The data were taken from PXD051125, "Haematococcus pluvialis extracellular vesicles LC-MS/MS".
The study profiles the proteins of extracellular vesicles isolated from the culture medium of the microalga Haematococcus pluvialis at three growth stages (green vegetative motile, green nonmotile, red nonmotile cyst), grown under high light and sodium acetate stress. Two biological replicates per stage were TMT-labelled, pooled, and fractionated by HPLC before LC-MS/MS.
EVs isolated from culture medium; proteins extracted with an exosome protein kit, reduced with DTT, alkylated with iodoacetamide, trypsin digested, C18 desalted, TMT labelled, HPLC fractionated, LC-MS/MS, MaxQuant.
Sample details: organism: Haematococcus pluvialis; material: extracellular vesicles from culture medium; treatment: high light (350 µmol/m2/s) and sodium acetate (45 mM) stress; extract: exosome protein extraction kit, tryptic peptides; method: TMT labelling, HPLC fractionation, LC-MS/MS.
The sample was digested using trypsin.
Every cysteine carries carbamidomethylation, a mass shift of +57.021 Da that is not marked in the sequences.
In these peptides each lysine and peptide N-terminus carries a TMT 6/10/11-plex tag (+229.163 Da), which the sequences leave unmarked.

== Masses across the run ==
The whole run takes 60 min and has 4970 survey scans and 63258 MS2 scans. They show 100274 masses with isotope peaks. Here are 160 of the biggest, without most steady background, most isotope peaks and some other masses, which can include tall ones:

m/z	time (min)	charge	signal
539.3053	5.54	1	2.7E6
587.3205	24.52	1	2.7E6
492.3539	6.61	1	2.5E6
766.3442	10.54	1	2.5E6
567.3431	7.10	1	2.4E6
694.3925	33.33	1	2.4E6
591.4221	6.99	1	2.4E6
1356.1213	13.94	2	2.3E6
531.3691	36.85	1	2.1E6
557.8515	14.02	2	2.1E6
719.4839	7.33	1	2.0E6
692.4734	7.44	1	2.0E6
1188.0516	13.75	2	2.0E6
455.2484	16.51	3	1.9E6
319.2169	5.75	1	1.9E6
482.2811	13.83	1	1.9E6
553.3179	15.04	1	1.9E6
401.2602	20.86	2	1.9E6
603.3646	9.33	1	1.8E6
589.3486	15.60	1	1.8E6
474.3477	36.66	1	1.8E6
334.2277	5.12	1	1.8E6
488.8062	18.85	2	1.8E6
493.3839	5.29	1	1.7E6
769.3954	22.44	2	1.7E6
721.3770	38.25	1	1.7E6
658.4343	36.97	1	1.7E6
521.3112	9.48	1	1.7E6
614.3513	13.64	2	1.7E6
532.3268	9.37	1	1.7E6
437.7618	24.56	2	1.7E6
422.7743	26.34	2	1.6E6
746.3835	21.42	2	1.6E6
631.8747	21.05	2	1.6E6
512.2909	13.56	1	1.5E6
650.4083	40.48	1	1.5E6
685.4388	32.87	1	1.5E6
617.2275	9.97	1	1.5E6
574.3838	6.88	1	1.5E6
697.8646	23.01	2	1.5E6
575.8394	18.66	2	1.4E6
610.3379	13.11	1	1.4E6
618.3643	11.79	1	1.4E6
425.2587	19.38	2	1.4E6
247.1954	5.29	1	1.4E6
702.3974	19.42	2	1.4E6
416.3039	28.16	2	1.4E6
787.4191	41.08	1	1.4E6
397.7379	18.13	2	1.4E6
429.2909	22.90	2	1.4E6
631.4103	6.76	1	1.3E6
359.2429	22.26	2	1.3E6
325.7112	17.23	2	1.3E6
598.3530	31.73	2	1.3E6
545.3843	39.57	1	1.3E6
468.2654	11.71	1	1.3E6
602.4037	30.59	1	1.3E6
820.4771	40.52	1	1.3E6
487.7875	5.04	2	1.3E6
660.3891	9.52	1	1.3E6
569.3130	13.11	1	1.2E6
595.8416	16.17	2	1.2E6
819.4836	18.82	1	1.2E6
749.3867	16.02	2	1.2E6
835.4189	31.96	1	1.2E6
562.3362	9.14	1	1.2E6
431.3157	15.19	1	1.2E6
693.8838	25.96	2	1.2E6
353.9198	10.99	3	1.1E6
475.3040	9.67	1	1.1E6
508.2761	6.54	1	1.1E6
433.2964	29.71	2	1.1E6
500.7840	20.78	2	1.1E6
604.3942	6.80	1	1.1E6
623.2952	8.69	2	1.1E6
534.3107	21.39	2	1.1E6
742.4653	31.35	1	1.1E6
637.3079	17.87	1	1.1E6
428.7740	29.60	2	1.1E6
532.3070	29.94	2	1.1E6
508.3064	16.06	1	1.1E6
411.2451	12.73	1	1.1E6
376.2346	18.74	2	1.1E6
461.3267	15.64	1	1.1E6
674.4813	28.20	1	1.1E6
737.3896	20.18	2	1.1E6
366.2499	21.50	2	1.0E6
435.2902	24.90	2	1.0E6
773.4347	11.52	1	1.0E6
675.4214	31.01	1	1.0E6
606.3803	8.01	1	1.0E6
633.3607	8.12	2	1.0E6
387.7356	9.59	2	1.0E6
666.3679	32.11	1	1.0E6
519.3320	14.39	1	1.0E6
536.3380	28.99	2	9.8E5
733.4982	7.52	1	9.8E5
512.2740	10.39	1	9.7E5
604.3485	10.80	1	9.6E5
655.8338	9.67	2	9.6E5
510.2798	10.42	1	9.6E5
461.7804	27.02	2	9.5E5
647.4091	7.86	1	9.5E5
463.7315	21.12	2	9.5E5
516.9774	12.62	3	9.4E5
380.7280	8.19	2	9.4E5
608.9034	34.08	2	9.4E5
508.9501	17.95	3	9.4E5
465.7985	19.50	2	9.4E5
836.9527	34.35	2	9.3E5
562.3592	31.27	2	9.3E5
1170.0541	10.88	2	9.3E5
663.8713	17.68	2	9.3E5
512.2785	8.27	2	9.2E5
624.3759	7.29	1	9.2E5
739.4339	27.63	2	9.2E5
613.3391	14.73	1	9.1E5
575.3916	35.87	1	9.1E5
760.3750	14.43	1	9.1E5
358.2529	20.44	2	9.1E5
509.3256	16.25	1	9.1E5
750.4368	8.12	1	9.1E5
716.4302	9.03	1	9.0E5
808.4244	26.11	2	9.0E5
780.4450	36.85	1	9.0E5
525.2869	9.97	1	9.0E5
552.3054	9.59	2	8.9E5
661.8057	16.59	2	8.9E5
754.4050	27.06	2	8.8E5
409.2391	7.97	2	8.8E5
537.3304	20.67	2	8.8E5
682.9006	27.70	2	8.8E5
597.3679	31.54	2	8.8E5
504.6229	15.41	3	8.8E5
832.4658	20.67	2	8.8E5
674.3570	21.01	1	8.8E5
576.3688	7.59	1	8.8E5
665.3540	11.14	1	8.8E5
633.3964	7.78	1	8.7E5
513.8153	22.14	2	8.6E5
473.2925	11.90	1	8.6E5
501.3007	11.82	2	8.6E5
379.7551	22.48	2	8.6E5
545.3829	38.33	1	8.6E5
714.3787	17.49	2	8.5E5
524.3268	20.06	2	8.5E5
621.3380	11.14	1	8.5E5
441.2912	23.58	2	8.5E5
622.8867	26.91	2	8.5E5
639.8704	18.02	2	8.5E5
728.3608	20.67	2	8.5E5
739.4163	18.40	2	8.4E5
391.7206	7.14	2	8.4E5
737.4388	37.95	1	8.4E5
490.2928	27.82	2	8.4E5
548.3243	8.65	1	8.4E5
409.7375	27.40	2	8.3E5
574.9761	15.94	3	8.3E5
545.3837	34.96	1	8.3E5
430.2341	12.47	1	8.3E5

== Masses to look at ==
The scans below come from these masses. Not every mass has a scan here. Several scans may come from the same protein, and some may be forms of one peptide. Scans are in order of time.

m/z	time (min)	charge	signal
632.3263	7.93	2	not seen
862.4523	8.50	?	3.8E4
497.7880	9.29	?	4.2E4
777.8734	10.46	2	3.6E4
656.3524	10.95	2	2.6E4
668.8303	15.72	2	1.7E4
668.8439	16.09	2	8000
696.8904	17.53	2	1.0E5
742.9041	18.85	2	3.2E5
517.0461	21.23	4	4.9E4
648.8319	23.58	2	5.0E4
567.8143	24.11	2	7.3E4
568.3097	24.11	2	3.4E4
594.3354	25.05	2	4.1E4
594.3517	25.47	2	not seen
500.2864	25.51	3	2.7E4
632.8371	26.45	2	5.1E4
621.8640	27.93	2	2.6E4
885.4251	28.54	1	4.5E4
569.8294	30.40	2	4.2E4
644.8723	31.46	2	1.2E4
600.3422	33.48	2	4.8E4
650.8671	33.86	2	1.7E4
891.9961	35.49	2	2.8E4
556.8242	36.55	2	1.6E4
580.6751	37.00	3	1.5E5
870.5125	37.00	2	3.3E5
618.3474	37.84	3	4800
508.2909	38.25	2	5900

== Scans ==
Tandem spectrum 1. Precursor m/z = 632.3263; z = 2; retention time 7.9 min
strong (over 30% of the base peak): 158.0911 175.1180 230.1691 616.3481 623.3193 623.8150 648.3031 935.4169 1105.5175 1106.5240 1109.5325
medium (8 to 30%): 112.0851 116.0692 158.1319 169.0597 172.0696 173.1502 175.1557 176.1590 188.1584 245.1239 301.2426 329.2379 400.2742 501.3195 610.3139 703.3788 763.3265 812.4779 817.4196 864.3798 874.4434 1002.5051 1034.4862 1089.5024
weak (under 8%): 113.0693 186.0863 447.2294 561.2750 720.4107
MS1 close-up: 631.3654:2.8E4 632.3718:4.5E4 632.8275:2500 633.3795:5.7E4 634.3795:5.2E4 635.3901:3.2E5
Fragment ions: 175.1180 [y1 +R]; 447.2294 [y4 +GQS]; 561.2750 [y5 +N]; 648.3031 [y6 +S]; 763.3265 [y7 +D]; 864.3798 [y8 +T]; 935.4169 [y9 +A]; 329.2379 [b1 +V]; 400.2742 [b2 +A]; 501.3195 [b3 +T]; 616.3481 [b4 +D]; 703.3788 [b5 +S]; 817.4196 [b6 +N]; 874.4434 [b7 +G]; 1002.5051 [b8 +Q]; 158.0911 [y1-17]; 245.1239 [y2-17]; 301.2426 [a1]; 623.3193 [p-18^2+]; 623.8150 [p-17^2+]; 172.0696 [NG internal]; 186.0863 [GQ internal]; 112.0851 [imm(R-17)]; 230.1691 [cleaved tag]
Best candidate: VATDSNGQSR
Conf.: confident
Other candidates: none

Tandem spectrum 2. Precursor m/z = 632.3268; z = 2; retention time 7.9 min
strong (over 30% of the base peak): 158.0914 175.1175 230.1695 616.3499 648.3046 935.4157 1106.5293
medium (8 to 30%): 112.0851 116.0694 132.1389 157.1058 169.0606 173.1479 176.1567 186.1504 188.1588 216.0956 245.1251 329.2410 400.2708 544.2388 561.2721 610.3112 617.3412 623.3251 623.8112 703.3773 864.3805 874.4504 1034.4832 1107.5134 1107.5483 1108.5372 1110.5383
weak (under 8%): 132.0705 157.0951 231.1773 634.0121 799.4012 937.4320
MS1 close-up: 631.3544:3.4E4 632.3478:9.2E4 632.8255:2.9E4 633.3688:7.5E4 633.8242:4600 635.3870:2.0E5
Same precursor as scan 1 and at about the same time. Shared peaks include scan 1's b4, b5, b7, y1, y5, y6, y8 and y9.
Fragment ions: 175.1175 [y1 +R]; 561.2721 [y5]; 648.3046 [y6 +S]; 864.3805 [y8 +TD]; 935.4157 [y9 +A]; 329.2410 [b1 +V]; 400.2708 [b2 +A]; 616.3499 [b4 +TD]; 703.3773 [b5 +S]; 874.4504 [b7 +NG]; 158.0914 [y1-17]; 245.1251 [y2-17]; 544.2388 [y5-17]; 799.4012 [b6-18]; 623.3251 [p-18^2+]; 623.8112 [p-17^2+]; 216.0956 [QS internal]; 112.0851 [imm(R-17)]; 230.1695 [cleaved tag]
Best candidate: VATDSNGQSR
Conf.: confident
Other candidates: none

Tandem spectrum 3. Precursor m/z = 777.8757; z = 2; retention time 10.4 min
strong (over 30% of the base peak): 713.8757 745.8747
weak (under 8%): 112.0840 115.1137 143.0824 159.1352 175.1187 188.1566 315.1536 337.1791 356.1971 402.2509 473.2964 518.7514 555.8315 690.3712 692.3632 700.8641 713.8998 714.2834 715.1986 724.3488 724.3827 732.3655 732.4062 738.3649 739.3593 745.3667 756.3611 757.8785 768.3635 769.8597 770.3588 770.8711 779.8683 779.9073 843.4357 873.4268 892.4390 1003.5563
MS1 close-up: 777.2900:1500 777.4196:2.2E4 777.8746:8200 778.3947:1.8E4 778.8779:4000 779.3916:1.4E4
Fragment ions: 175.1187 [y1 +R]; 356.1971 [y3-17]; 873.4268 [y9-64]; 843.4357 [b7-64]; 402.2509 [a2]; 745.8747 [p-64^2+]
Best candidate: EASTAAM(+15.99)AGM(+15.99)TPR
Conf.: tentative
Other candidates: none

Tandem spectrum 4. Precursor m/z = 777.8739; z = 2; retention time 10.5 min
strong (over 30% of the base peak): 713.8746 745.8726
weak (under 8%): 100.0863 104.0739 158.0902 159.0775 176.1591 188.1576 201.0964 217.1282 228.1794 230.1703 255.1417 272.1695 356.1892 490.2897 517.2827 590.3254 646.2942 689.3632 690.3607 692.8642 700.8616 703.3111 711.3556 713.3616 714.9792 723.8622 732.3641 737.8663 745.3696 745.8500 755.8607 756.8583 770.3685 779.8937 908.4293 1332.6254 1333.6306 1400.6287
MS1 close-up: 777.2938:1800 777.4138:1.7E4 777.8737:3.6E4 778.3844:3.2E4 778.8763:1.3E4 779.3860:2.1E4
Fragment ions: 272.1695 [y2 +PR]; 517.2827 [b3 +EAS]; 689.3632 [b5 +TA]; 158.0902 [y1-17]; 255.1417 [y2-17]; 356.1892 [y3-17]; 745.8726 [p-64^2+]; 230.1703 [cleaved tag]
Best candidate: EASTAAM(+15.99)AGM(+15.99)TPR
Conf.: fairly confident
Other candidates: none

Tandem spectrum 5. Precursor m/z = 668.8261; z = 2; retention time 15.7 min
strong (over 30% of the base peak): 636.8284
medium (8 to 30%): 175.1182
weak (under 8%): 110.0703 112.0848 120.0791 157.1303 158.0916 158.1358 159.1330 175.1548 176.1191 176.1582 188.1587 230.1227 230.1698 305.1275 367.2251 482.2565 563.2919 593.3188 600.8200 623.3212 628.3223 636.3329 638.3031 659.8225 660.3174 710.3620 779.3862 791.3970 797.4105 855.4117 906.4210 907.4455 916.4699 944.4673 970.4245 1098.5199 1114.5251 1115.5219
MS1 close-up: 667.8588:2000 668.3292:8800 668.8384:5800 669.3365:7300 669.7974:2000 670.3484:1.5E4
Fragment ions: 175.1182 [y1 +R]; 855.4117 [y7]; 970.4245 [y8 +D]; 367.2251 [b1 +H]; 482.2565 [b2 +D]; 710.3620 [b4 +VE]; 797.4105 [b5 +S]; 944.4673 [b6 +F]; 158.0916 [y1-17]; 305.1275 [y2-17]; 563.2919 [y5-64]; 779.3862 [b5-18]; 916.4699 [a6]; 636.8284 [p-64^2+]; 659.8225 [p-18^2+]; 660.3174 [p-17^2+]; 110.0703 [imm(H)]; 120.0791 [imm(F)]; 230.1698 [cleaved tag]
Best candidate: HDVESFAM(+15.99)R
Conf.: fairly confident
Other candidates: none

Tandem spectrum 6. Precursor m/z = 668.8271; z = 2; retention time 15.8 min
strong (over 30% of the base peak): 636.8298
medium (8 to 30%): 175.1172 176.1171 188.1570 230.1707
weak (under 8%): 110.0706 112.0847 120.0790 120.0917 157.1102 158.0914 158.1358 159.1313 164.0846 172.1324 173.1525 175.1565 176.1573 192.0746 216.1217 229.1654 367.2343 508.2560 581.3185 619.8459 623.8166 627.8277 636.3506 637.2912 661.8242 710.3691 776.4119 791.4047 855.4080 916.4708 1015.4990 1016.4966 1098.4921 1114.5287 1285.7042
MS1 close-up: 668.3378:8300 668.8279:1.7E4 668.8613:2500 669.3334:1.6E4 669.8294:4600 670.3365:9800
The same precursor as scan 5 and at about the same time. The peaks in common include scan 5's b1, b4, y1 and y7.
Fragment ions: 175.1172 [y1 +R]; 855.4080 [y7]; 367.2343 [b1 +H]; 581.3185 [b3 +DV]; 710.3691 [b4 +E]; 1015.4990 [b7 +SFA]; 508.2560 [b7^2+]; 157.1102 [y1-18]; 158.0914 [y1-17]; 791.4047 [y7-64]; 636.8298 [p-64^2+]; 110.0706 [imm(H)]; 120.0790 [imm(F)]; 230.1707 [cleaved tag]
Best candidate: HDVESFAM(+15.99)R
Conf.: leaning
Other candidates: none

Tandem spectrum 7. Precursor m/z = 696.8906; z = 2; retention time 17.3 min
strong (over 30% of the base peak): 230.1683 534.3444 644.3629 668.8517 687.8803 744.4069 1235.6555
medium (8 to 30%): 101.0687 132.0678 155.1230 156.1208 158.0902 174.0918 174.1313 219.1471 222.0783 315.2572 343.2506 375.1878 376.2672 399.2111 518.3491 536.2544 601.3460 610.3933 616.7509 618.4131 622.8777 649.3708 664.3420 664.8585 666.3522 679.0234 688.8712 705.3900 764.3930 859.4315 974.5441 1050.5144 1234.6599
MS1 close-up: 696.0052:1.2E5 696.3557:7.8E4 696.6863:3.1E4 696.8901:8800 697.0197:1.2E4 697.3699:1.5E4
Fragment ions: 376.2672 [y1 +K]; 534.3444 [y3 +SA]; 649.3708 [y4 +D]; 764.3930 [y5 +N(+0.98)]; 1050.5144 [y8 +ASQ]; 343.2506 [b1 +I]; 744.4069 [b5]; 859.4315 [b6 +D]; 315.2572 [a1]; 687.8803 [p-18^2+]; 230.1683 [cleaved tag]
Best candidate: IASQN(+0.98)DSAK
Conf.: confident
Other candidates: none

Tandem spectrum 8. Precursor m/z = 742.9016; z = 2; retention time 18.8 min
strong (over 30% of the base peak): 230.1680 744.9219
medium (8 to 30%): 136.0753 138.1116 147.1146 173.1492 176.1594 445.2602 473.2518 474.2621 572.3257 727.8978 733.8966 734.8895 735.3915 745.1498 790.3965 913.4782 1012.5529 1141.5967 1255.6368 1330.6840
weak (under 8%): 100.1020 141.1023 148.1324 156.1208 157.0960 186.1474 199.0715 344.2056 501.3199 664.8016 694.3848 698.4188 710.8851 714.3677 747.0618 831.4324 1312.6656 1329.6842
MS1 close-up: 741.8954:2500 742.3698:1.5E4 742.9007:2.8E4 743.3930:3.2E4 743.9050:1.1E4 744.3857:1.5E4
Fragment ions: 913.4782 [y6]; 1012.5529 [y7 +V]; 1141.5967 [y8 +E]; 473.2518 [b2 +NE]; 572.3257 [b3 +V]; 445.2602 [a2]; 733.8966 [p-18^2+]; 136.0753 [imm(Y)]
Best candidate: NEVSESYAK
Conf.: fairly confident
Other candidates: none

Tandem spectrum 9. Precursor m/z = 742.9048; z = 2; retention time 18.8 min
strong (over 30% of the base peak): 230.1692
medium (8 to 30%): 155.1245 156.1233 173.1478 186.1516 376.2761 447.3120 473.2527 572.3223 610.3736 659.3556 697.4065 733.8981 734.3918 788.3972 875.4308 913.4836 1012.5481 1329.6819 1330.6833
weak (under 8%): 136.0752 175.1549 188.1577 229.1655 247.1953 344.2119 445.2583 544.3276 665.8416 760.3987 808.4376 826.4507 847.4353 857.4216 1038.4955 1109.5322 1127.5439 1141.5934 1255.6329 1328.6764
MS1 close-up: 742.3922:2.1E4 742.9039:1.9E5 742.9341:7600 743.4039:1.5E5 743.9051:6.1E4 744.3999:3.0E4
Same precursor as scan 8 and at about the same time. Shared peaks include that scan's b2, b3, y6, y7 and y8.
Fragment ions: 376.2761 [y1 +K]; 447.3120 [y2 +A]; 610.3736 [y3 +Y]; 697.4065 [y4 +S]; 826.4507 [y5 +E]; 913.4836 [y6 +S]; 1012.5481 [y7 +V]; 1141.5934 [y8 +E]; 344.2119 [b1 +N]; 473.2527 [b2 +E]; 572.3223 [b3 +V]; 659.3556 [b4 +S]; 788.3972 [b5 +E]; 875.4308 [b6 +S]; 1038.4955 [b7 +Y]; 1109.5322 [b8 +A]; 808.4376 [y5-18]; 857.4216 [b6-18]; 445.2583 [a2]; 544.3276 [a3]; 760.3987 [a5]; 847.4353 [a6]; 733.8981 [p-18^2+]; 734.3918 [p-17^2+]; 136.0752 [imm(Y)]; 230.1692 [cleaved tag]
Best candidate: NEVSESYAK
Conf.: confident
Other candidates: none

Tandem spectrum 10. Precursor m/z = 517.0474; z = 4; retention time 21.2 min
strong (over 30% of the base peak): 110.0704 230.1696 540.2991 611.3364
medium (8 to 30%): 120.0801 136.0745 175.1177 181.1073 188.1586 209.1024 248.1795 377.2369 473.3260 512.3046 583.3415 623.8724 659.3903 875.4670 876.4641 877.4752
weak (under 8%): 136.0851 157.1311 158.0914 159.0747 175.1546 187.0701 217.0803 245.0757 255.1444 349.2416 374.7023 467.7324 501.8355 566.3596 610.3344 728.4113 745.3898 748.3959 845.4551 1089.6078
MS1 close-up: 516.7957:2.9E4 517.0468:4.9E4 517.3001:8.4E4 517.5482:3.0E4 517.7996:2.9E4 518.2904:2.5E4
Fragment ions: 473.3260 [y2 +PK]; 501.8355 [y5^2+ +ATK]; 566.3596 [y6^2+ +E]; 623.8724 [y7^2+ +D]; 659.3903 [y8^2+ +A]; 377.2369 [b1 +F]; 540.2991 [b2 +Y]; 611.3364 [b3 +A]; 748.3959 [b4 +H]; 374.7023 [b4^2+]; 467.7324 [b6^2+ +AD]; 845.4551 [b11^2+]; 349.2416 [a1]; 512.3046 [a2]; 583.3415 [a3]; 159.0747 [AD-28 internal]; 181.1073 [AH-28 internal]; 187.0701 [AD internal]; 209.1024 [AH internal]; 217.0803 [DE-28 internal]; 245.0757 [DE internal]; 110.0704 [imm(H)]; 120.0801 [imm(F)]; 136.0745 [imm(Y)]; 230.1696 [cleaved tag]
Best candidate: FYAHADEATKPK
Conf.: confident
Other candidates: none

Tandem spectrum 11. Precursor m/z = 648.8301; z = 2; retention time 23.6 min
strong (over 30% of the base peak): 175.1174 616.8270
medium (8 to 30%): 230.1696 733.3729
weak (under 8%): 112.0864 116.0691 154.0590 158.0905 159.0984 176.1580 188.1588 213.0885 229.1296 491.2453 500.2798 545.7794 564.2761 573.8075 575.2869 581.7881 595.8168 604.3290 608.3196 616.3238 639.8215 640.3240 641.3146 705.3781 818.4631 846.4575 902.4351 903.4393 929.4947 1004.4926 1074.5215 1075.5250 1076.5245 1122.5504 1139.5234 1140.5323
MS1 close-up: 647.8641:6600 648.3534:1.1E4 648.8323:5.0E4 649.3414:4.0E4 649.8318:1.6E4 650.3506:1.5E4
Fragment ions: 175.1174 [y1 +R]; 564.2761 [y4 +LM(+15.99)E]; 491.2453 [b2 +TC]; 604.3290 [b3 +L]; 733.3729 [b4 +E]; 846.4575 [b5 +L]; 1122.5504 [b7 +M(+15.99)E]; 158.0905 [y1-17]; 500.2798 [y4-64]; 902.4351 [y7-64]; 929.4947 [b6-64]; 705.3781 [a4]; 818.4631 [a5]; 616.8270 [p-64^2+]; 639.8215 [p-18^2+]; 112.0864 [imm(R-17)]; 230.1696 [cleaved tag]; 640.3240 [p-18^2+ M+1]
Best candidate: TCLELM(+15.99)ER
Conf.: confident
Other candidates: none

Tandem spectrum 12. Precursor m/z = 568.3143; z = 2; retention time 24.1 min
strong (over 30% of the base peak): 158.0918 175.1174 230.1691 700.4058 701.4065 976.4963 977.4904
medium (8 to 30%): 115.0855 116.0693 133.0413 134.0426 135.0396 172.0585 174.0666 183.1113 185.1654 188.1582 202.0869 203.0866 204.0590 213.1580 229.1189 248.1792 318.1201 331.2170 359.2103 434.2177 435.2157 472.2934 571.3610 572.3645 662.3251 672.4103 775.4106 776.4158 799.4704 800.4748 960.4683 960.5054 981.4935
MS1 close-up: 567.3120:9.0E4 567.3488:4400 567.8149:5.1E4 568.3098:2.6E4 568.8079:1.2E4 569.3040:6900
Fragment ions: 175.1174 [y1 +R]; 434.2177 [y3 +VC]; 662.3251 [y5 +VE]; 775.4106 [y6 +L]; 359.2103 [b1 +E]; 472.2934 [b2 +L]; 571.3610 [b3 +V]; 700.4058 [b4 +E]; 799.4704 [b5 +V]; 158.0918 [y1-17]; 318.1201 [y2-17]; 331.2170 [a1]; 672.4103 [a4]; 133.0413 [imm(C(cam))]; 230.1691 [cleaved tag]; 572.3645 [b3 M+1]; 701.4065 [b4 M+1]; 776.4158 [y6 M+1]; 800.4748 [b5 M+1]
Best candidate: ELVEVCR as its M+2 isotope
Conf.: confident
Other candidates: none

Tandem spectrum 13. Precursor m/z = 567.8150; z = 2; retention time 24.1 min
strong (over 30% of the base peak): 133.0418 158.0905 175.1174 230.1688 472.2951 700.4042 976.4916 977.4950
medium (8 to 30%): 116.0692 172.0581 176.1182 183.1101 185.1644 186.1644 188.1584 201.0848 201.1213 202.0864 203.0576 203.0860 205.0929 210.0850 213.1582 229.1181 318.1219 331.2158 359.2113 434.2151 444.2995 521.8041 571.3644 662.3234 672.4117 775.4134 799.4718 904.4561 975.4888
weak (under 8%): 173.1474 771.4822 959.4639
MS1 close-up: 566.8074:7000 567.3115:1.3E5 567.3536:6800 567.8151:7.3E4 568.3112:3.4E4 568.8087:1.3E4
Fragment ions: 175.1174 [y1 +R]; 434.2151 [y3 +VC]; 662.3234 [y5 +VE]; 775.4134 [y6 +L]; 359.2113 [b1 +E]; 472.2951 [b2 +L]; 571.3644 [b3 +V]; 700.4042 [b4 +E]; 799.4718 [b5 +V]; 158.0905 [y1-17]; 318.1219 [y2-17]; 331.2158 [a1]; 444.2995 [a2]; 672.4117 [a4]; 771.4822 [a5]; 185.1644 [LV-28 internal]; 201.1213 [VE-28 internal]; 213.1582 [LV internal]; 229.1181 [VE internal]; 133.0418 [imm(C(cam))]; 230.1688 [cleaved tag]
Best candidate: ELVEVCR as its M+1 isotope
Conf.: confident
Other candidates: none

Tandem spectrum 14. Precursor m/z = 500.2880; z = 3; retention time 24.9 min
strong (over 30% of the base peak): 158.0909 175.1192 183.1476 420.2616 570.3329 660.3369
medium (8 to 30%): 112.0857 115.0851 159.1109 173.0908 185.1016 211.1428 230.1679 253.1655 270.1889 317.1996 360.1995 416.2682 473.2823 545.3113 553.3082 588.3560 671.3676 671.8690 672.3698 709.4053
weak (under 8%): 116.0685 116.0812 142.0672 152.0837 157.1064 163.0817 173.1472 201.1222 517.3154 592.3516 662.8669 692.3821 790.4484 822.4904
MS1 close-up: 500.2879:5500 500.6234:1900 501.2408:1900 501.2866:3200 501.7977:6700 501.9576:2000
Fragment ions: 175.1192 [y1 +R]; 360.1995 [y4 +AGG]; 473.2823 [y5 +L]; 570.3329 [y6 +P]; 420.2616 [y8^2+ +IR]; 317.1996 [b1 +S]; 416.2682 [b2 +V]; 545.3113 [b3 +E]; 660.3369 [b4 +D]; 662.8669 [b11^2+]; 157.1064 [y1-18]; 158.0909 [y1-17]; 553.3082 [y6-17]; 709.4053 [y7-17]; 822.4904 [y8-17]; 517.3154 [a3]; 183.1476 [PL-28 internal]; 211.1428 [PL internal]; 270.1889 [IR internal]; 112.0857 [imm(R-17)]; 230.1679 [cleaved tag]
Best candidate: SVEDIRPLAGGR
Conf.: confident
Other candidates: none

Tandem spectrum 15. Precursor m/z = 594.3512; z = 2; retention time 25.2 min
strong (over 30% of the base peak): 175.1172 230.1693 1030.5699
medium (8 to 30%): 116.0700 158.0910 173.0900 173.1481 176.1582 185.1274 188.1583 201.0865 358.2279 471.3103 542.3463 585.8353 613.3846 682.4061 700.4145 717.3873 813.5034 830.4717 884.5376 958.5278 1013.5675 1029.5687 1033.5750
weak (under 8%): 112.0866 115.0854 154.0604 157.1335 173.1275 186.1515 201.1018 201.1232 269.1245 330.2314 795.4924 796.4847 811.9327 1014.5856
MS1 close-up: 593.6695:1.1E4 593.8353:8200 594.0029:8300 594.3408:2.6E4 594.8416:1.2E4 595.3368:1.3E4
Fragment ions: 175.1172 [y1 +R]; 717.3873 [y7]; 830.4717 [y8 +L]; 358.2279 [b1 +Q]; 471.3103 [b2 +L]; 542.3463 [b3 +A]; 613.3846 [b4 +A]; 700.4145 [b5 +S]; 813.5034 [b6 +L]; 884.5376 [b7 +A]; 1013.5675 [b8 +E]; 158.0910 [y1-17]; 682.4061 [b5-18]; 795.4924 [b6-18]; 796.4847 [b6-17]; 330.2314 [a1]; 585.8353 [p-17^2+]; 157.1335 [LA-28 internal]; 173.0900 [AE-28 internal]; 173.1275 [SL-28 internal]; 185.1274 [LA internal]; 201.0865 [AE internal]; 201.1232 [SL internal]; 112.0866 [imm(R-17)]; 230.1693 [cleaved tag]
Best candidate: QLAASLAER
Conf.: confident
Other candidates: none

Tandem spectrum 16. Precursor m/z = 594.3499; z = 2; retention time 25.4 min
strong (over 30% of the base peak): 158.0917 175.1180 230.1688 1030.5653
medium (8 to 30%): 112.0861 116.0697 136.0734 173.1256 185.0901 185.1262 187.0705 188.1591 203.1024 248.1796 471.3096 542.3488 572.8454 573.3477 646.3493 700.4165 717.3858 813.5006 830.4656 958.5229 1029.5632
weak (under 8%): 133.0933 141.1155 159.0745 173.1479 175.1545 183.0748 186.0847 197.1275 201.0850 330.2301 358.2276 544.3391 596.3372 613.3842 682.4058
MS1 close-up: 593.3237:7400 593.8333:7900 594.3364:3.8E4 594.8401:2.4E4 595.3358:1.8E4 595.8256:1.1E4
Same precursor as scan 15 and at about the same time. Recurring here: scan 15's b2, b3, b4, b5, b6, y1, y7 and y8.
Fragment ions: 175.1180 [y1 +R]; 646.3493 [y6]; 717.3858 [y7 +A]; 830.4656 [y8 +L]; 358.2276 [b1 +Q]; 471.3096 [b2 +L]; 542.3488 [b3 +A]; 613.3842 [b4 +A]; 700.4165 [b5 +S]; 813.5006 [b6 +L]; 158.0917 [y1-17]; 682.4058 [b5-18]; 330.2301 [a1]; 159.0745 [AS internal]; 183.0748 [AE-18 internal]; 185.1262 [LA internal]; 201.0850 [AE internal]; 112.0861 [imm(R-17)]; 230.1688 [cleaved tag]
Best candidate: QLAASLAER
Conf.: confident
Other candidates: none

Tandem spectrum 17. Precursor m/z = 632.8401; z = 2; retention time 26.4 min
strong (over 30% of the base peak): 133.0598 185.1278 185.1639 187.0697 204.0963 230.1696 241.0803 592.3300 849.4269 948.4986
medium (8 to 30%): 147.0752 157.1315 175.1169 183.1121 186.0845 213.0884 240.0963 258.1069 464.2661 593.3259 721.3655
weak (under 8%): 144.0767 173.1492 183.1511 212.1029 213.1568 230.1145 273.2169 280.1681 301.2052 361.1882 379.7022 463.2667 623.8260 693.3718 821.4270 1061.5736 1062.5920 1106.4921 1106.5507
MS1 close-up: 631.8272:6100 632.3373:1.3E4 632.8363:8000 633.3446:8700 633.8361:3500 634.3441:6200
Fragment ions: 133.0598 [y1 +N]; 204.0963 [y2 +A]; 301.2052 [b1 +A]; 464.2661 [b2 +Y]; 592.3300 [b3 +Q]; 721.3655 [b4 +E]; 849.4269 [b5 +Q]; 948.4986 [b6 +V]; 1061.5736 [b7 +L]; 186.0845 [y2-18]; 187.0697 [y2-17]; 693.3718 [a4]; 821.4270 [a5]; 623.8260 [p-18^2+]; 157.1315 [LA-28 internal]; 185.1278 [LA internal]; 185.1639 [VL-28 internal]; 213.1568 [VL internal]; 240.0963 [QE-18 internal]; 258.1069 [QE internal]; 230.1696 [cleaved tag]
Best candidate: AYQEQVLAN
Conf.: confident
Other candidates: none

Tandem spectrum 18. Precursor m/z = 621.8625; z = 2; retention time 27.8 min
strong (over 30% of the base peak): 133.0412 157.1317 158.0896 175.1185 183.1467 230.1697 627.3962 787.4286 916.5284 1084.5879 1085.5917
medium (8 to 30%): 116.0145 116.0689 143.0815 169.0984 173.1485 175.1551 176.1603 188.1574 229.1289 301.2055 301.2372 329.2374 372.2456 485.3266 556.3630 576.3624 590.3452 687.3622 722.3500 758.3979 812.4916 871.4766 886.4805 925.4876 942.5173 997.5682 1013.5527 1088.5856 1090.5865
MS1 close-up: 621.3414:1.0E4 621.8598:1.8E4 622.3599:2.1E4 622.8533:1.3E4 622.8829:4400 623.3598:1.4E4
Fragment ions: 175.1185 [y1 +R]; 687.3622 [y6]; 758.3979 [y7 +A]; 871.4766 [y8 +L]; 942.5173 [y9 +A]; 301.2055 [b1 +A]; 372.2456 [b2 +A]; 485.3266 [b3 +L]; 556.3630 [b4 +A]; 627.3962 [b5 +A]; 787.4286 [b6 +C]; 997.5682 [b8 +PL]; 158.0896 [y1-17]; 229.1289 [y2-17]; 925.4876 [y9-17]; 133.0412 [imm(C(cam))]; 230.1697 [cleaved tag]
Best candidate: AALAACPLAR
Conf.: confident
Other candidates: none

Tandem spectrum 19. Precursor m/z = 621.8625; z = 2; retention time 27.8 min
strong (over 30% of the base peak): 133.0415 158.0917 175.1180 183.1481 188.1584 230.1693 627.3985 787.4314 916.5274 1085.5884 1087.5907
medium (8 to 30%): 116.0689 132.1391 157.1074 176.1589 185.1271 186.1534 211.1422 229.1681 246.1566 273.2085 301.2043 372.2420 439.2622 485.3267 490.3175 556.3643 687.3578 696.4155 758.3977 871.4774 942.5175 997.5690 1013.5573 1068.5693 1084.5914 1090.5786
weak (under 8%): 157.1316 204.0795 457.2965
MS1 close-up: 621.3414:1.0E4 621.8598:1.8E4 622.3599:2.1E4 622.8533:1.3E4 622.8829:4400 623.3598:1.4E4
Same precursor as scan 18 and at about the same time. Recurring here: that scan's b5, b6, b8, y1, y6, y7, y8 and y9.
Fragment ions: 175.1180 [y1 +R]; 246.1566 [y2 +A]; 687.3578 [y6]; 758.3977 [y7 +A]; 871.4774 [y8 +L]; 942.5175 [y9 +A]; 301.2043 [b1 +A]; 372.2420 [b2 +A]; 485.3267 [b3 +L]; 556.3643 [b4 +A]; 627.3985 [b5 +A]; 787.4314 [b6 +C]; 997.5690 [b8 +PL]; 157.1074 [y1-18]; 158.0917 [y1-17]; 439.2622 [y4-17]; 273.2085 [a1]; 157.1316 [AL-28 internal]; 183.1481 [PL-28 internal]; 185.1271 [AL internal]; 211.1422 [PL internal]; 133.0415 [imm(C(cam))]; 230.1693 [cleaved tag]
Best candidate: AALAACPLAR
Conf.: confident
Other candidates: none

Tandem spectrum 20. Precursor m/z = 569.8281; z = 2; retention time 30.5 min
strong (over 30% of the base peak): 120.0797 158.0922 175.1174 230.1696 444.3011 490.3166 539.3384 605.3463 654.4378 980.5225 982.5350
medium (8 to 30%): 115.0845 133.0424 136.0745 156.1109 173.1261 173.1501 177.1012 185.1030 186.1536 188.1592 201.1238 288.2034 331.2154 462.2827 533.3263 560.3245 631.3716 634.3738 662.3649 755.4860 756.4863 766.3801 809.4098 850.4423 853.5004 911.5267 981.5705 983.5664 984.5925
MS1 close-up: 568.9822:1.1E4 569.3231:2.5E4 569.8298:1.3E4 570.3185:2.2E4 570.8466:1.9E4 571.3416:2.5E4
Fragment ions: 175.1174 [y1 +R]; 288.2034 [y2 +L]; 809.4098 [y7]; 533.3263 [b3 +VGF]; 662.3649 [b4 +E]; 850.4423 [b6 +TS]; 158.0922 [y1-17]; 634.3738 [a4]; 560.3245 [p-18^2+]; 120.0797 [imm(F)]; 230.1696 [cleaved tag]
Best candidate: VGFETSLR as its M+1 isotope
Conf.: confident
Other candidates: none

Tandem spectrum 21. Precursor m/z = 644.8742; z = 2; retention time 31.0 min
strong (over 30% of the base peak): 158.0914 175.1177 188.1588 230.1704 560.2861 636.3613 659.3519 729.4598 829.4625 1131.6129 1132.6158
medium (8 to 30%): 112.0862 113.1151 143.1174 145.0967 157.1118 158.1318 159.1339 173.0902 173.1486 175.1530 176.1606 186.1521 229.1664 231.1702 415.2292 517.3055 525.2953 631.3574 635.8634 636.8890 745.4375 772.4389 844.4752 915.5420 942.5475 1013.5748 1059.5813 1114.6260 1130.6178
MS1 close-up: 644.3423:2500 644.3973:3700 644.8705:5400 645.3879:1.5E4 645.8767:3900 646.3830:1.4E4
Fragment ions: 175.1177 [y1 +R]; 517.3055 [y5]; 729.4598 [y7 +VI]; 844.4752 [y8 +D]; 915.5420 [y9 +A]; 560.2861 [b4]; 659.3519 [b5 +V]; 772.4389 [b6 +I]; 829.4625 [b7 +G]; 942.5475 [b8 +L]; 1013.5748 [b9 +A]; 1114.6260 [b10 +T]; 158.0914 [y1-17]; 631.3574 [a5]; 635.8634 [p-18^2+]; 636.3613 [p-17^2+]; 145.0967 [AT-28 internal]; 173.0902 [AT internal]; 112.0862 [imm(R-17)]; 230.1704 [cleaved tag]
Best candidate: SGADVIGLATR
Conf.: confident
Other candidates: none

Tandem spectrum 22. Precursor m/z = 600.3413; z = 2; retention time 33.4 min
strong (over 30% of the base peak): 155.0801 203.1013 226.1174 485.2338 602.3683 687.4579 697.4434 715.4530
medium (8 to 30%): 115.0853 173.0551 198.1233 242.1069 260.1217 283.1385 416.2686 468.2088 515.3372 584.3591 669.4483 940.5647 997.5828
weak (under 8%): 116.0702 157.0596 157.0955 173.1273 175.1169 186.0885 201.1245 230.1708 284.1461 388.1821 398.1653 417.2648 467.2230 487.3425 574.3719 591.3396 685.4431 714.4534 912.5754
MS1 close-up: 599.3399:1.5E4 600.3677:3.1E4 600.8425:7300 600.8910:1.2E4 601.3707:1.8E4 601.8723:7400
Fragment ions: 203.1013 [y2 +PS]; 260.1217 [y3 +G]; 388.1821 [y4 +Q]; 485.2338 [y5 +P]; 416.2686 [b2 +SV]; 515.3372 [b3 +V]; 602.3683 [b4 +S]; 715.4530 [b5 +I]; 940.5647 [b7 +PQ]; 997.5828 [b8 +G]; 467.2230 [y5-18]; 468.2088 [y5-17]; 584.3591 [b4-18]; 697.4434 [b5-18]; 487.3425 [a3]; 574.3719 [a4]; 687.4579 [a5]; 591.3396 [p-18^2+]; 155.0801 [GP internal]; 173.1273 [SI-28 internal]; 186.0885 [QG internal]; 198.1233 [PQ-28 internal]; 201.1245 [SI internal]; 226.1174 [PQ internal]; 283.1385 [PQG internal]; 230.1708 [cleaved tag]
Best candidate: SVVSIPQGPS
Conf.: confident
Other candidates: none

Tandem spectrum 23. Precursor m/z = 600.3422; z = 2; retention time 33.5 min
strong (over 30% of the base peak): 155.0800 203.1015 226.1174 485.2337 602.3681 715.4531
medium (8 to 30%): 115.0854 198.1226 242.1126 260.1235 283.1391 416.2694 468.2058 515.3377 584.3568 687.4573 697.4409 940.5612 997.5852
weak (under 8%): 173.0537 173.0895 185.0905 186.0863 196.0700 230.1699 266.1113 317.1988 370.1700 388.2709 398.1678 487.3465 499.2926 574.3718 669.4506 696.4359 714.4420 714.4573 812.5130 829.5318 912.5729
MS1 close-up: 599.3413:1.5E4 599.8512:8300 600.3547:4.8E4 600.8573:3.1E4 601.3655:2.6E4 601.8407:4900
Same precursor as scan 22 and at about the same time. The peaks in common include that scan's b3, b4, b5, b7, b8, y2, y3 and y5.
Fragment ions: 203.1015 [y2 +PS]; 260.1235 [y3 +G]; 485.2337 [y5 +PQ]; 317.1988 [b1 +S]; 416.2694 [b2 +V]; 515.3377 [b3 +V]; 602.3681 [b4 +S]; 715.4531 [b5 +I]; 812.5130 [b6 +P]; 940.5612 [b7 +Q]; 997.5852 [b8 +G]; 185.0905 [y2-18]; 242.1126 [y3-18]; 370.1700 [y4-18]; 468.2058 [y5-17]; 584.3568 [b4-18]; 697.4409 [b5-18]; 388.2709 [a2]; 487.3465 [a3]; 574.3718 [a4]; 687.4573 [a5]; 912.5729 [a7]; 155.0800 [GP internal]; 186.0863 [QG internal]; 198.1226 [PQ-28 internal]; 226.1174 [PQ internal]; 283.1391 [PQG internal]; 230.1699 [cleaved tag]
Best candidate: SVVSIPQGPS
Conf.: confident
Other candidates: none

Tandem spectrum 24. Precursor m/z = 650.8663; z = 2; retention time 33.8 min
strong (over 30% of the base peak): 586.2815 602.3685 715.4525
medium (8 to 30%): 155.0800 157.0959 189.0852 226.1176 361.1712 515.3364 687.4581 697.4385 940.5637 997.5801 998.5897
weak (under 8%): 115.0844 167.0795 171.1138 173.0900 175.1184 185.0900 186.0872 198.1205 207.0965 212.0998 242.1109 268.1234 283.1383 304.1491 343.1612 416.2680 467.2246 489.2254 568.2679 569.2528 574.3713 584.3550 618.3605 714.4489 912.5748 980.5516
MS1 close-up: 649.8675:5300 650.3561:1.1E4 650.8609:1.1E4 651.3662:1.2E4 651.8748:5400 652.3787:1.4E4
Against scan 23, this peptide measures about 101.05 Da heavier. Shared peaks include scan 23's b2, b3, b4, b5, b7 and b8. Moved by the same mass: scan 23's y2 to 304.1491 (y3 here), y3 to 361.1712 (y4 here), y5 to 586.2815 (y6 here).
Fragment ions: 207.0965 [y2 +ST]; 304.1491 [y3 +P]; 361.1712 [y4 +G]; 489.2254 [y5 +Q]; 586.2815 [y6 +P]; 416.2680 [b2 +SV]; 515.3364 [b3 +V]; 602.3685 [b4 +S]; 715.4525 [b5 +I]; 940.5637 [b7 +PQ]; 997.5801 [b8 +G]; 189.0852 [y2-18]; 343.1612 [y4-18]; 568.2679 [y6-18]; 569.2528 [y6-17]; 584.3550 [b4-18]; 697.4385 [b5-18]; 980.5516 [b8-17]; 574.3713 [a4]; 687.4581 [a5]; 155.0800 [GP internal]; 157.0959 [PS-28 internal]; 167.0795 [PS-18 internal]; 185.0900 [PS internal]; 186.0872 [QG internal]; 226.1176 [PQ internal]; 242.1109 [GPS internal]; 283.1383 [PQG internal]; 467.2246 [PQGPS internal]; 998.5897 [b8 M+1]
Best candidate: SVVSIPQGPST
Conf.: confident
Other candidates: none

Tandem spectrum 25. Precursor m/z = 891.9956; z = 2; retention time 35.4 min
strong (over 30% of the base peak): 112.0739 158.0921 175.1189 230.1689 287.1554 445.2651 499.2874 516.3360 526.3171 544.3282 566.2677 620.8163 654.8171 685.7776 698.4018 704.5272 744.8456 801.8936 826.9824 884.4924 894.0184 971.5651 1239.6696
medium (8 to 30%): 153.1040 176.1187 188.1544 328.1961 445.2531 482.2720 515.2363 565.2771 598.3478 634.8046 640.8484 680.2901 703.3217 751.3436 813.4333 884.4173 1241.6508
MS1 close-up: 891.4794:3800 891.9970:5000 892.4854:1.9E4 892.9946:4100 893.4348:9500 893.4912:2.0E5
Fragment ions: 175.1189 [y1 +R]; 1239.6696 [y13]; 445.2651 [b2 +NT]; 544.3282 [b3 +V]; 698.4018 [b5 +PG]; 813.4333 [b6 +D]; 158.0921 [y1-17]; 328.1961 [y3-17]; 482.2720 [y5-17]; 526.3171 [b3-18]; 516.3360 [a3]; 230.1689 [cleaved tag]
Best candidate: NTVPGDTSALVPGGLR
Conf.: leaning
Other candidates: none

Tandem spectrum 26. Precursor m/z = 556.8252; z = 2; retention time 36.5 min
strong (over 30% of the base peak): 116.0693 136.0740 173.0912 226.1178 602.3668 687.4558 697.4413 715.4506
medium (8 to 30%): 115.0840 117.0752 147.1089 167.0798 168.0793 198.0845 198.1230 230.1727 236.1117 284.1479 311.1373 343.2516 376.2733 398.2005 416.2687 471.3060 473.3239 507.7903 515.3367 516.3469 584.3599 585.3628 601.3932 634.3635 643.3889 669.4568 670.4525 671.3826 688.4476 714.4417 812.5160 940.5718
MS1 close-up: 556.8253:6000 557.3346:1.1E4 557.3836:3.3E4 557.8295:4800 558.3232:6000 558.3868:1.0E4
Relative to scan 22, the neutral mass is about 87.03 Da lighter. Shared peaks include scan 22's b2, b3, b4, b5 and b7. Moved by the same mass: scan 22's y2 to 116.0693 (y1 here), y3 to 173.0912 (y2 here), y5 to 398.2005 (y4 here).
Fragment ions: 116.0693 [y1 +P]; 173.0912 [y2 +G]; 398.2005 [y4 +PQ]; 416.2687 [b2 +SV]; 515.3367 [b3 +V]; 602.3668 [b4 +S]; 715.4506 [b5 +I]; 812.5160 [b6 +P]; 940.5718 [b7 +Q]; 584.3599 [b4-18]; 697.4413 [b5-18]; 687.4558 [a5]; 198.1230 [PQ-28 internal]; 226.1178 [PQ internal]
Best candidate: SVVSIPQGP
Conf.: confident
Other candidates: none

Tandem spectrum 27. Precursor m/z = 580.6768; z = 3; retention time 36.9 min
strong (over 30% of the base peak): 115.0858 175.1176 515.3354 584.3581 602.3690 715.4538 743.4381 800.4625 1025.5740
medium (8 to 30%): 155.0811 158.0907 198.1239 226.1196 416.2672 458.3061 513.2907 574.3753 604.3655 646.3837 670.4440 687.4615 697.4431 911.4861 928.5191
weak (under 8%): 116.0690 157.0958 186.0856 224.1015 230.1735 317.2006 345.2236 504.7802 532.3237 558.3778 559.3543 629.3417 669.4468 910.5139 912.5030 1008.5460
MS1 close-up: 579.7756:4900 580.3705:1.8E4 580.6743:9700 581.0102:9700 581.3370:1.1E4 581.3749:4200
Compared with scan 24, this peptide measures about 439.29 Da heavier. Recurring here: that scan's b2, b3, b4 and b5. Moved by the same mass: scan 24's y2 to 646.3837 (y6 here), y3 to 743.4381 (y7 here), y4 to 800.4625 (y8 here), y5 to 928.5191 (y9 here), y6 to 1025.5740 (y10 here).
Fragment ions: 175.1176 [y1 +R]; 345.2236 [y3 +AV]; 458.3061 [y4 +I]; 559.3543 [y5 +T]; 646.3837 [y6 +S]; 743.4381 [y7 +P]; 800.4625 [y8 +G]; 928.5191 [y9 +Q]; 1025.5740 [y10 +P]; 513.2907 [y10^2+]; 317.2006 [b1 +S]; 416.2672 [b2 +V]; 515.3354 [b3 +V]; 602.3690 [b4 +S]; 715.4538 [b5 +I]; 158.0907 [y1-17]; 910.5139 [y9-18]; 911.4861 [y9-17]; 1008.5460 [y10-17]; 504.7802 [y10-17^2+]; 584.3581 [b4-18]; 697.4431 [b5-18]; 574.3753 [a4]; 687.4615 [a5]; 155.0811 [GP internal]; 186.0856 [QG internal]; 198.1239 [PQ-28 internal]; 226.1196 [PQ internal]
Best candidate: SVVSIPQGPSTIAVR
Conf.: confident
Other candidates: none

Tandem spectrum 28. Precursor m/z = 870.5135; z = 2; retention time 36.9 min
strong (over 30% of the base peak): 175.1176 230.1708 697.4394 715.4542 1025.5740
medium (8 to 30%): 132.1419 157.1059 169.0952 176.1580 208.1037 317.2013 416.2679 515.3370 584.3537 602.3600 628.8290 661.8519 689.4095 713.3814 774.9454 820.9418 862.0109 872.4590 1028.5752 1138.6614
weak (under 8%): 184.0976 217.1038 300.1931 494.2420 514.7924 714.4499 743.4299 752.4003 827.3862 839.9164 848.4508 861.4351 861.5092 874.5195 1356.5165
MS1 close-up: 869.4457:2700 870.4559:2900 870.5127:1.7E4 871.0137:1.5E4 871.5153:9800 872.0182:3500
The same neutral mass as scan 27, in a different charge state and at about the same time. Recurring here: scan 27's b1, b2, b3, b4, b5, y1, y7 and y10.
Fragment ions: 175.1176 [y1 +R]; 743.4299 [y7]; 1025.5740 [y10 +PQG]; 1138.6614 [y11 +I]; 317.2013 [b1 +S]; 416.2679 [b2 +V]; 515.3370 [b3 +V]; 602.3600 [b4 +S]; 715.4542 [b5 +I]; 157.1059 [y1-18]; 584.3537 [b4-18]; 697.4394 [b5-18]; 861.5092 [p-18^2+]; 862.0109 [p-17^2+]; 300.1931 [VSI internal]; 230.1708 [cleaved tag]
Best candidate: SVVSIPQGPSTIAVR
Conf.: confident
Other candidates: none

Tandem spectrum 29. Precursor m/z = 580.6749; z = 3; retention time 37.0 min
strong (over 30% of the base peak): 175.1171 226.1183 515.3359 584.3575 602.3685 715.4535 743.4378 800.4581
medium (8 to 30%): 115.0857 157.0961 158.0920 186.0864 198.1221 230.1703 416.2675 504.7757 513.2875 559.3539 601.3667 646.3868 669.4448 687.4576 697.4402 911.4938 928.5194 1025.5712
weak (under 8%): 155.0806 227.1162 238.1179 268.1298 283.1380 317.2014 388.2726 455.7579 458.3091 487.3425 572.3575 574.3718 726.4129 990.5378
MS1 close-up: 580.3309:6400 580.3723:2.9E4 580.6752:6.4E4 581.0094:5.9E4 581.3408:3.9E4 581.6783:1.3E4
The same precursor as scan 27 and at about the same time. Shared peaks include scan 27's y4, y5, y6, y7, y8, y9, y10 and y10^2+.
Fragment ions: 175.1171 [y1 +R]; 458.3091 [y4 +IAV]; 559.3539 [y5 +T]; 646.3868 [y6 +S]; 743.4378 [y7 +P]; 800.4581 [y8 +G]; 928.5194 [y9 +Q]; 1025.5712 [y10 +P]; 513.2875 [y10^2+]; 317.2014 [b1 +S]; 416.2675 [b2 +V]; 515.3359 [b3 +V]; 602.3685 [b4 +S]; 715.4535 [b5 +I]; 158.0920 [y1-17]; 726.4129 [y7-17]; 911.4938 [y9-17]; 455.7579 [y9-18^2+]; 504.7757 [y10-17^2+]; 584.3575 [b4-18]; 697.4402 [b5-18]; 388.2726 [a2]; 487.3425 [a3]; 574.3718 [a4]; 687.4576 [a5]; 155.0806 [GP internal]; 186.0864 [QG internal]; 198.1221 [PQ-28 internal]; 226.1183 [PQ internal]; 283.1380 [PQG internal]; 230.1703 [cleaved tag]
Best candidate: SVVSIPQGPSTIAVR
Conf.: confident
Other candidates: none

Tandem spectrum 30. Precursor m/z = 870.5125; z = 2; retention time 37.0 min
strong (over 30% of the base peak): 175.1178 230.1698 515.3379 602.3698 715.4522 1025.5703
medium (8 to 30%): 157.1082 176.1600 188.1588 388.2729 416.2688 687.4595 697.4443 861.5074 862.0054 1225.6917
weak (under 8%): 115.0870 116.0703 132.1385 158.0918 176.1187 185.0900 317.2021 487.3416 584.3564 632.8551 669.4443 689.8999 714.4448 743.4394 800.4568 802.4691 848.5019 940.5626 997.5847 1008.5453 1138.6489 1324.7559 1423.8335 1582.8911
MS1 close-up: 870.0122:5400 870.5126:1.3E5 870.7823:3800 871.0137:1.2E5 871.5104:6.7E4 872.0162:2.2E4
Same neutral mass as scan 27, at another charge and at about the same time. Recurring here: scan 27's b2, b3, b4, b5, y1, y7, y8 and y10.
Fragment ions: 175.1178 [y1 +R]; 743.4394 [y7]; 800.4568 [y8 +G]; 1025.5703 [y10 +PQ]; 1138.6489 [y11 +I]; 1225.6917 [y12 +S]; 1324.7559 [y13 +V]; 1423.8335 [y14 +V]; 317.2021 [b1 +S]; 416.2688 [b2 +V]; 515.3379 [b3 +V]; 602.3698 [b4 +S]; 715.4522 [b5 +I]; 940.5626 [b7 +PQ]; 997.5847 [b8 +G]; 157.1082 [y1-18]; 158.0918 [y1-17]; 1008.5453 [y10-17]; 584.3564 [b4-18]; 697.4443 [b5-18]; 388.2729 [a2]; 487.3416 [a3]; 687.4595 [a5]; 861.5074 [p-18^2+]; 862.0054 [p-17^2+]; 185.0900 [PS internal]; 230.1698 [cleaved tag]
Best candidate: SVVSIPQGPSTIAVR
Conf.: confident
Other candidates: none

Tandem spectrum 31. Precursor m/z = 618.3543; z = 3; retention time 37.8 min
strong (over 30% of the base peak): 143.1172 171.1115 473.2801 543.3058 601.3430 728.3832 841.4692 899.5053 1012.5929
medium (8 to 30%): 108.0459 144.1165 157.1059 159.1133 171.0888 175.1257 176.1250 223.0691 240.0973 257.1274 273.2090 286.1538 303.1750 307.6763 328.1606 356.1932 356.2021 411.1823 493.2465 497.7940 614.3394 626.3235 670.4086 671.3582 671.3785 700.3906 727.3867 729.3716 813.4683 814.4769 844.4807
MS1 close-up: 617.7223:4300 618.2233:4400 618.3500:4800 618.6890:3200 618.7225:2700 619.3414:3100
Fragment ions: 303.1750 [y2 +QR]; 473.2801 [y4 +AV]; 601.3430 [y5 +Q]; 899.5053 [y8 +GLQ]; 1012.5929 [y9 +L]; 543.3058 [b5]; 614.3394 [b6 +A]; 671.3582 [b7 +G]; 728.3832 [b8 +G]; 841.4692 [b9 +L]; 157.1059 [y1-18]; 286.1538 [y2-17]; 273.2090 [a1]; 700.3906 [a8]; 813.4683 [a9]; 143.1172 [GL-28 internal]; 171.1115 [GL internal]; 328.1606 [QQA internal]
Best candidate: AGAGGAGGLLGLQQAVQR
Conf.: confident
Other candidates: none

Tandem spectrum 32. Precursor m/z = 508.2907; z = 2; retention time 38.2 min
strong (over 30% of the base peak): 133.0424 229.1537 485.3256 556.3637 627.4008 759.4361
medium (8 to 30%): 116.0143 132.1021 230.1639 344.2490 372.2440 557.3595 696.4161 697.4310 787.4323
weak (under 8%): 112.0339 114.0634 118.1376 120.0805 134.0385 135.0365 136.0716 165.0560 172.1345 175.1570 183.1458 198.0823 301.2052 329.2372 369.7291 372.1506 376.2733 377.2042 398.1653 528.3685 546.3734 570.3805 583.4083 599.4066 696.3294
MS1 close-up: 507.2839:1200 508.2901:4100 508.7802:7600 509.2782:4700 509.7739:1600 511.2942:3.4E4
Relative to scan 18, the neutral mass is about 227.14 Da lighter. Recurring here: that scan's b1, b2, b3, b4, b5 and b6.
Fragment ions: 132.1021 [y1 +L]; 229.1537 [y2 +P]; 301.2052 [b1 +A]; 372.2440 [b2 +A]; 485.3256 [b3 +L]; 556.3637 [b4 +A]; 627.4008 [b5 +A]; 787.4323 [b6 +C]; 344.2490 [a2]; 528.3685 [a4]; 599.4066 [a5]; 759.4361 [a6]; 133.0424 [imm(C(cam))]
Best candidate: AALAACPL
Conf.: confident
Other candidates: none

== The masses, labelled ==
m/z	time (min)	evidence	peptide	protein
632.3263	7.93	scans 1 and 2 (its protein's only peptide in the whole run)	VATDSNGQSR	Polyadenylate-binding protein (A0A699YML2) (rests on one peptide)
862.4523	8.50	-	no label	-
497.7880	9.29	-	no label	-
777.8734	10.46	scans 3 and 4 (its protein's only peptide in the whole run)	EASTAAM(+15.99)AGM(+15.99)TPR	cellulase (A0A699YR39) (rests on one peptide)
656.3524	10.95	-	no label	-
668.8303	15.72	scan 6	HDVESFAM(+15.99)R (uncertain)	glycine hydroxymethyltransferase (A0A699Z6E5), if the peptide is right
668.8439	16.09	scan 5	HDVESFAM(+15.99)R	glycine hydroxymethyltransferase (A0A699Z6E5)
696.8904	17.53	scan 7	IASQN(+0.98)DSAK	tRNA-synt_1 domain-containing protein (A0A699ZSJ7)
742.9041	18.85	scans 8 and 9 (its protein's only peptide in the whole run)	NEVSESYAK	ATP synthase-delta chain (A0A6A0A5C8) (rests on one peptide)
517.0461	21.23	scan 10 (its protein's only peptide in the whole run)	FYAHADEATKPK	Small ribosomal subunit protein uS17c (A0A699ZDV2) (rests on one peptide)
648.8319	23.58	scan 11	TCLELM(+15.99)ER	Uridine 5'-monophosphate synthase (A0A699ZGK2)
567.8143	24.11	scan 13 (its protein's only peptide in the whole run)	ELVEVCR as its M+1 isotope	Aminotran_5 domain-containing protein (A0A699YKL2) (rests on one peptide)
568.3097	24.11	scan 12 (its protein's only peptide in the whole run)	ELVEVCR as its M+2 isotope	Aminotran_5 domain-containing protein (A0A699YKL2) (rests on one peptide)
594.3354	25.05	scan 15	QLAASLAER	ABC transporter domain-containing protein (A0A6A0A0A0)
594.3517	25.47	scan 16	QLAASLAER	ABC transporter domain-containing protein (A0A6A0A0A0)
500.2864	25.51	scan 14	SVEDIRPLAGGR	Peptidase_S49 domain-containing protein (A0A6A0A180)
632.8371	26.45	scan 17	AYQEQVLAN	glycine hydroxymethyltransferase (A0A699Z6E5)
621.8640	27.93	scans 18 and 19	AALAACPLAR	Uridine 5'-monophosphate synthase (A0A699ZGK2)
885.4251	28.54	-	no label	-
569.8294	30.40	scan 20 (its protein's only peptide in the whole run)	VGFETSLR as its M+1 isotope	RuvB-like helicase (A0A699Z7N9) (rests on one peptide)
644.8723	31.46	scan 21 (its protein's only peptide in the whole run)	SGADVIGLATR	AAA+ ATPase domain-containing protein (A0A699YP34) (rests on one peptide)
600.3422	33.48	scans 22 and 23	SVVSIPQGPS	fructose-bisphosphate aldolase (A0A699Z3E4)
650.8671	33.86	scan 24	SVVSIPQGPST	fructose-bisphosphate aldolase (A0A699Z3E4)
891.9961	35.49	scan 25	NTVPGDTSALVPGGLR (uncertain)	glycine hydroxymethyltransferase (A0A699Z6E5), if the peptide is right
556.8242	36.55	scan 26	SVVSIPQGP	fructose-bisphosphate aldolase (A0A699Z3E4)
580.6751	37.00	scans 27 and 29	SVVSIPQGPSTIAVR	fructose-bisphosphate aldolase (A0A699Z3E4)
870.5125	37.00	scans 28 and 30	SVVSIPQGPSTIAVR	fructose-bisphosphate aldolase (A0A699Z3E4)
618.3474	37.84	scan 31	AGAGGAGGLLGLQQAVQR	ABC transporter domain-containing protein (A0A6A0A0A0)
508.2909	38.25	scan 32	AALAACPL	Uridine 5'-monophosphate synthase (A0A699ZGK2)

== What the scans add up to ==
- Scans 5 and 17: 2 peptides of glycine hydroxymethyltransferase (HaLaN_14894, A0A699Z6E5, Haematococcus lacustris). These scans cover residues 298-306 and 435-443 of its 458 residues. Scans 6 and 25 may belong here too.
- Scans 11, 18, 19 and 32: 3 peptides of Uridine 5'-monophosphate synthase (HaLaN_18624, A0A699ZGK2, Haematococcus lacustris). These scans cover residues 306-323 of its 576 residues.
- Scans 15, 16 and 31: 2 peptides of ABC transporter domain-containing protein (HaLaN_22620, A0A6A0A0A0, Haematococcus lacustris). These scans cover residues 3-11 and 622-639 of its 716 residues.
- Scans 22, 23, 24, 26, 27, 28, 29 and 30: 4 peptides of fructose-bisphosphate aldolase (HaLaN_09388, A0A699Z3E4, Haematococcus lacustris). These scans cover residues 25-39 of its 179 residues.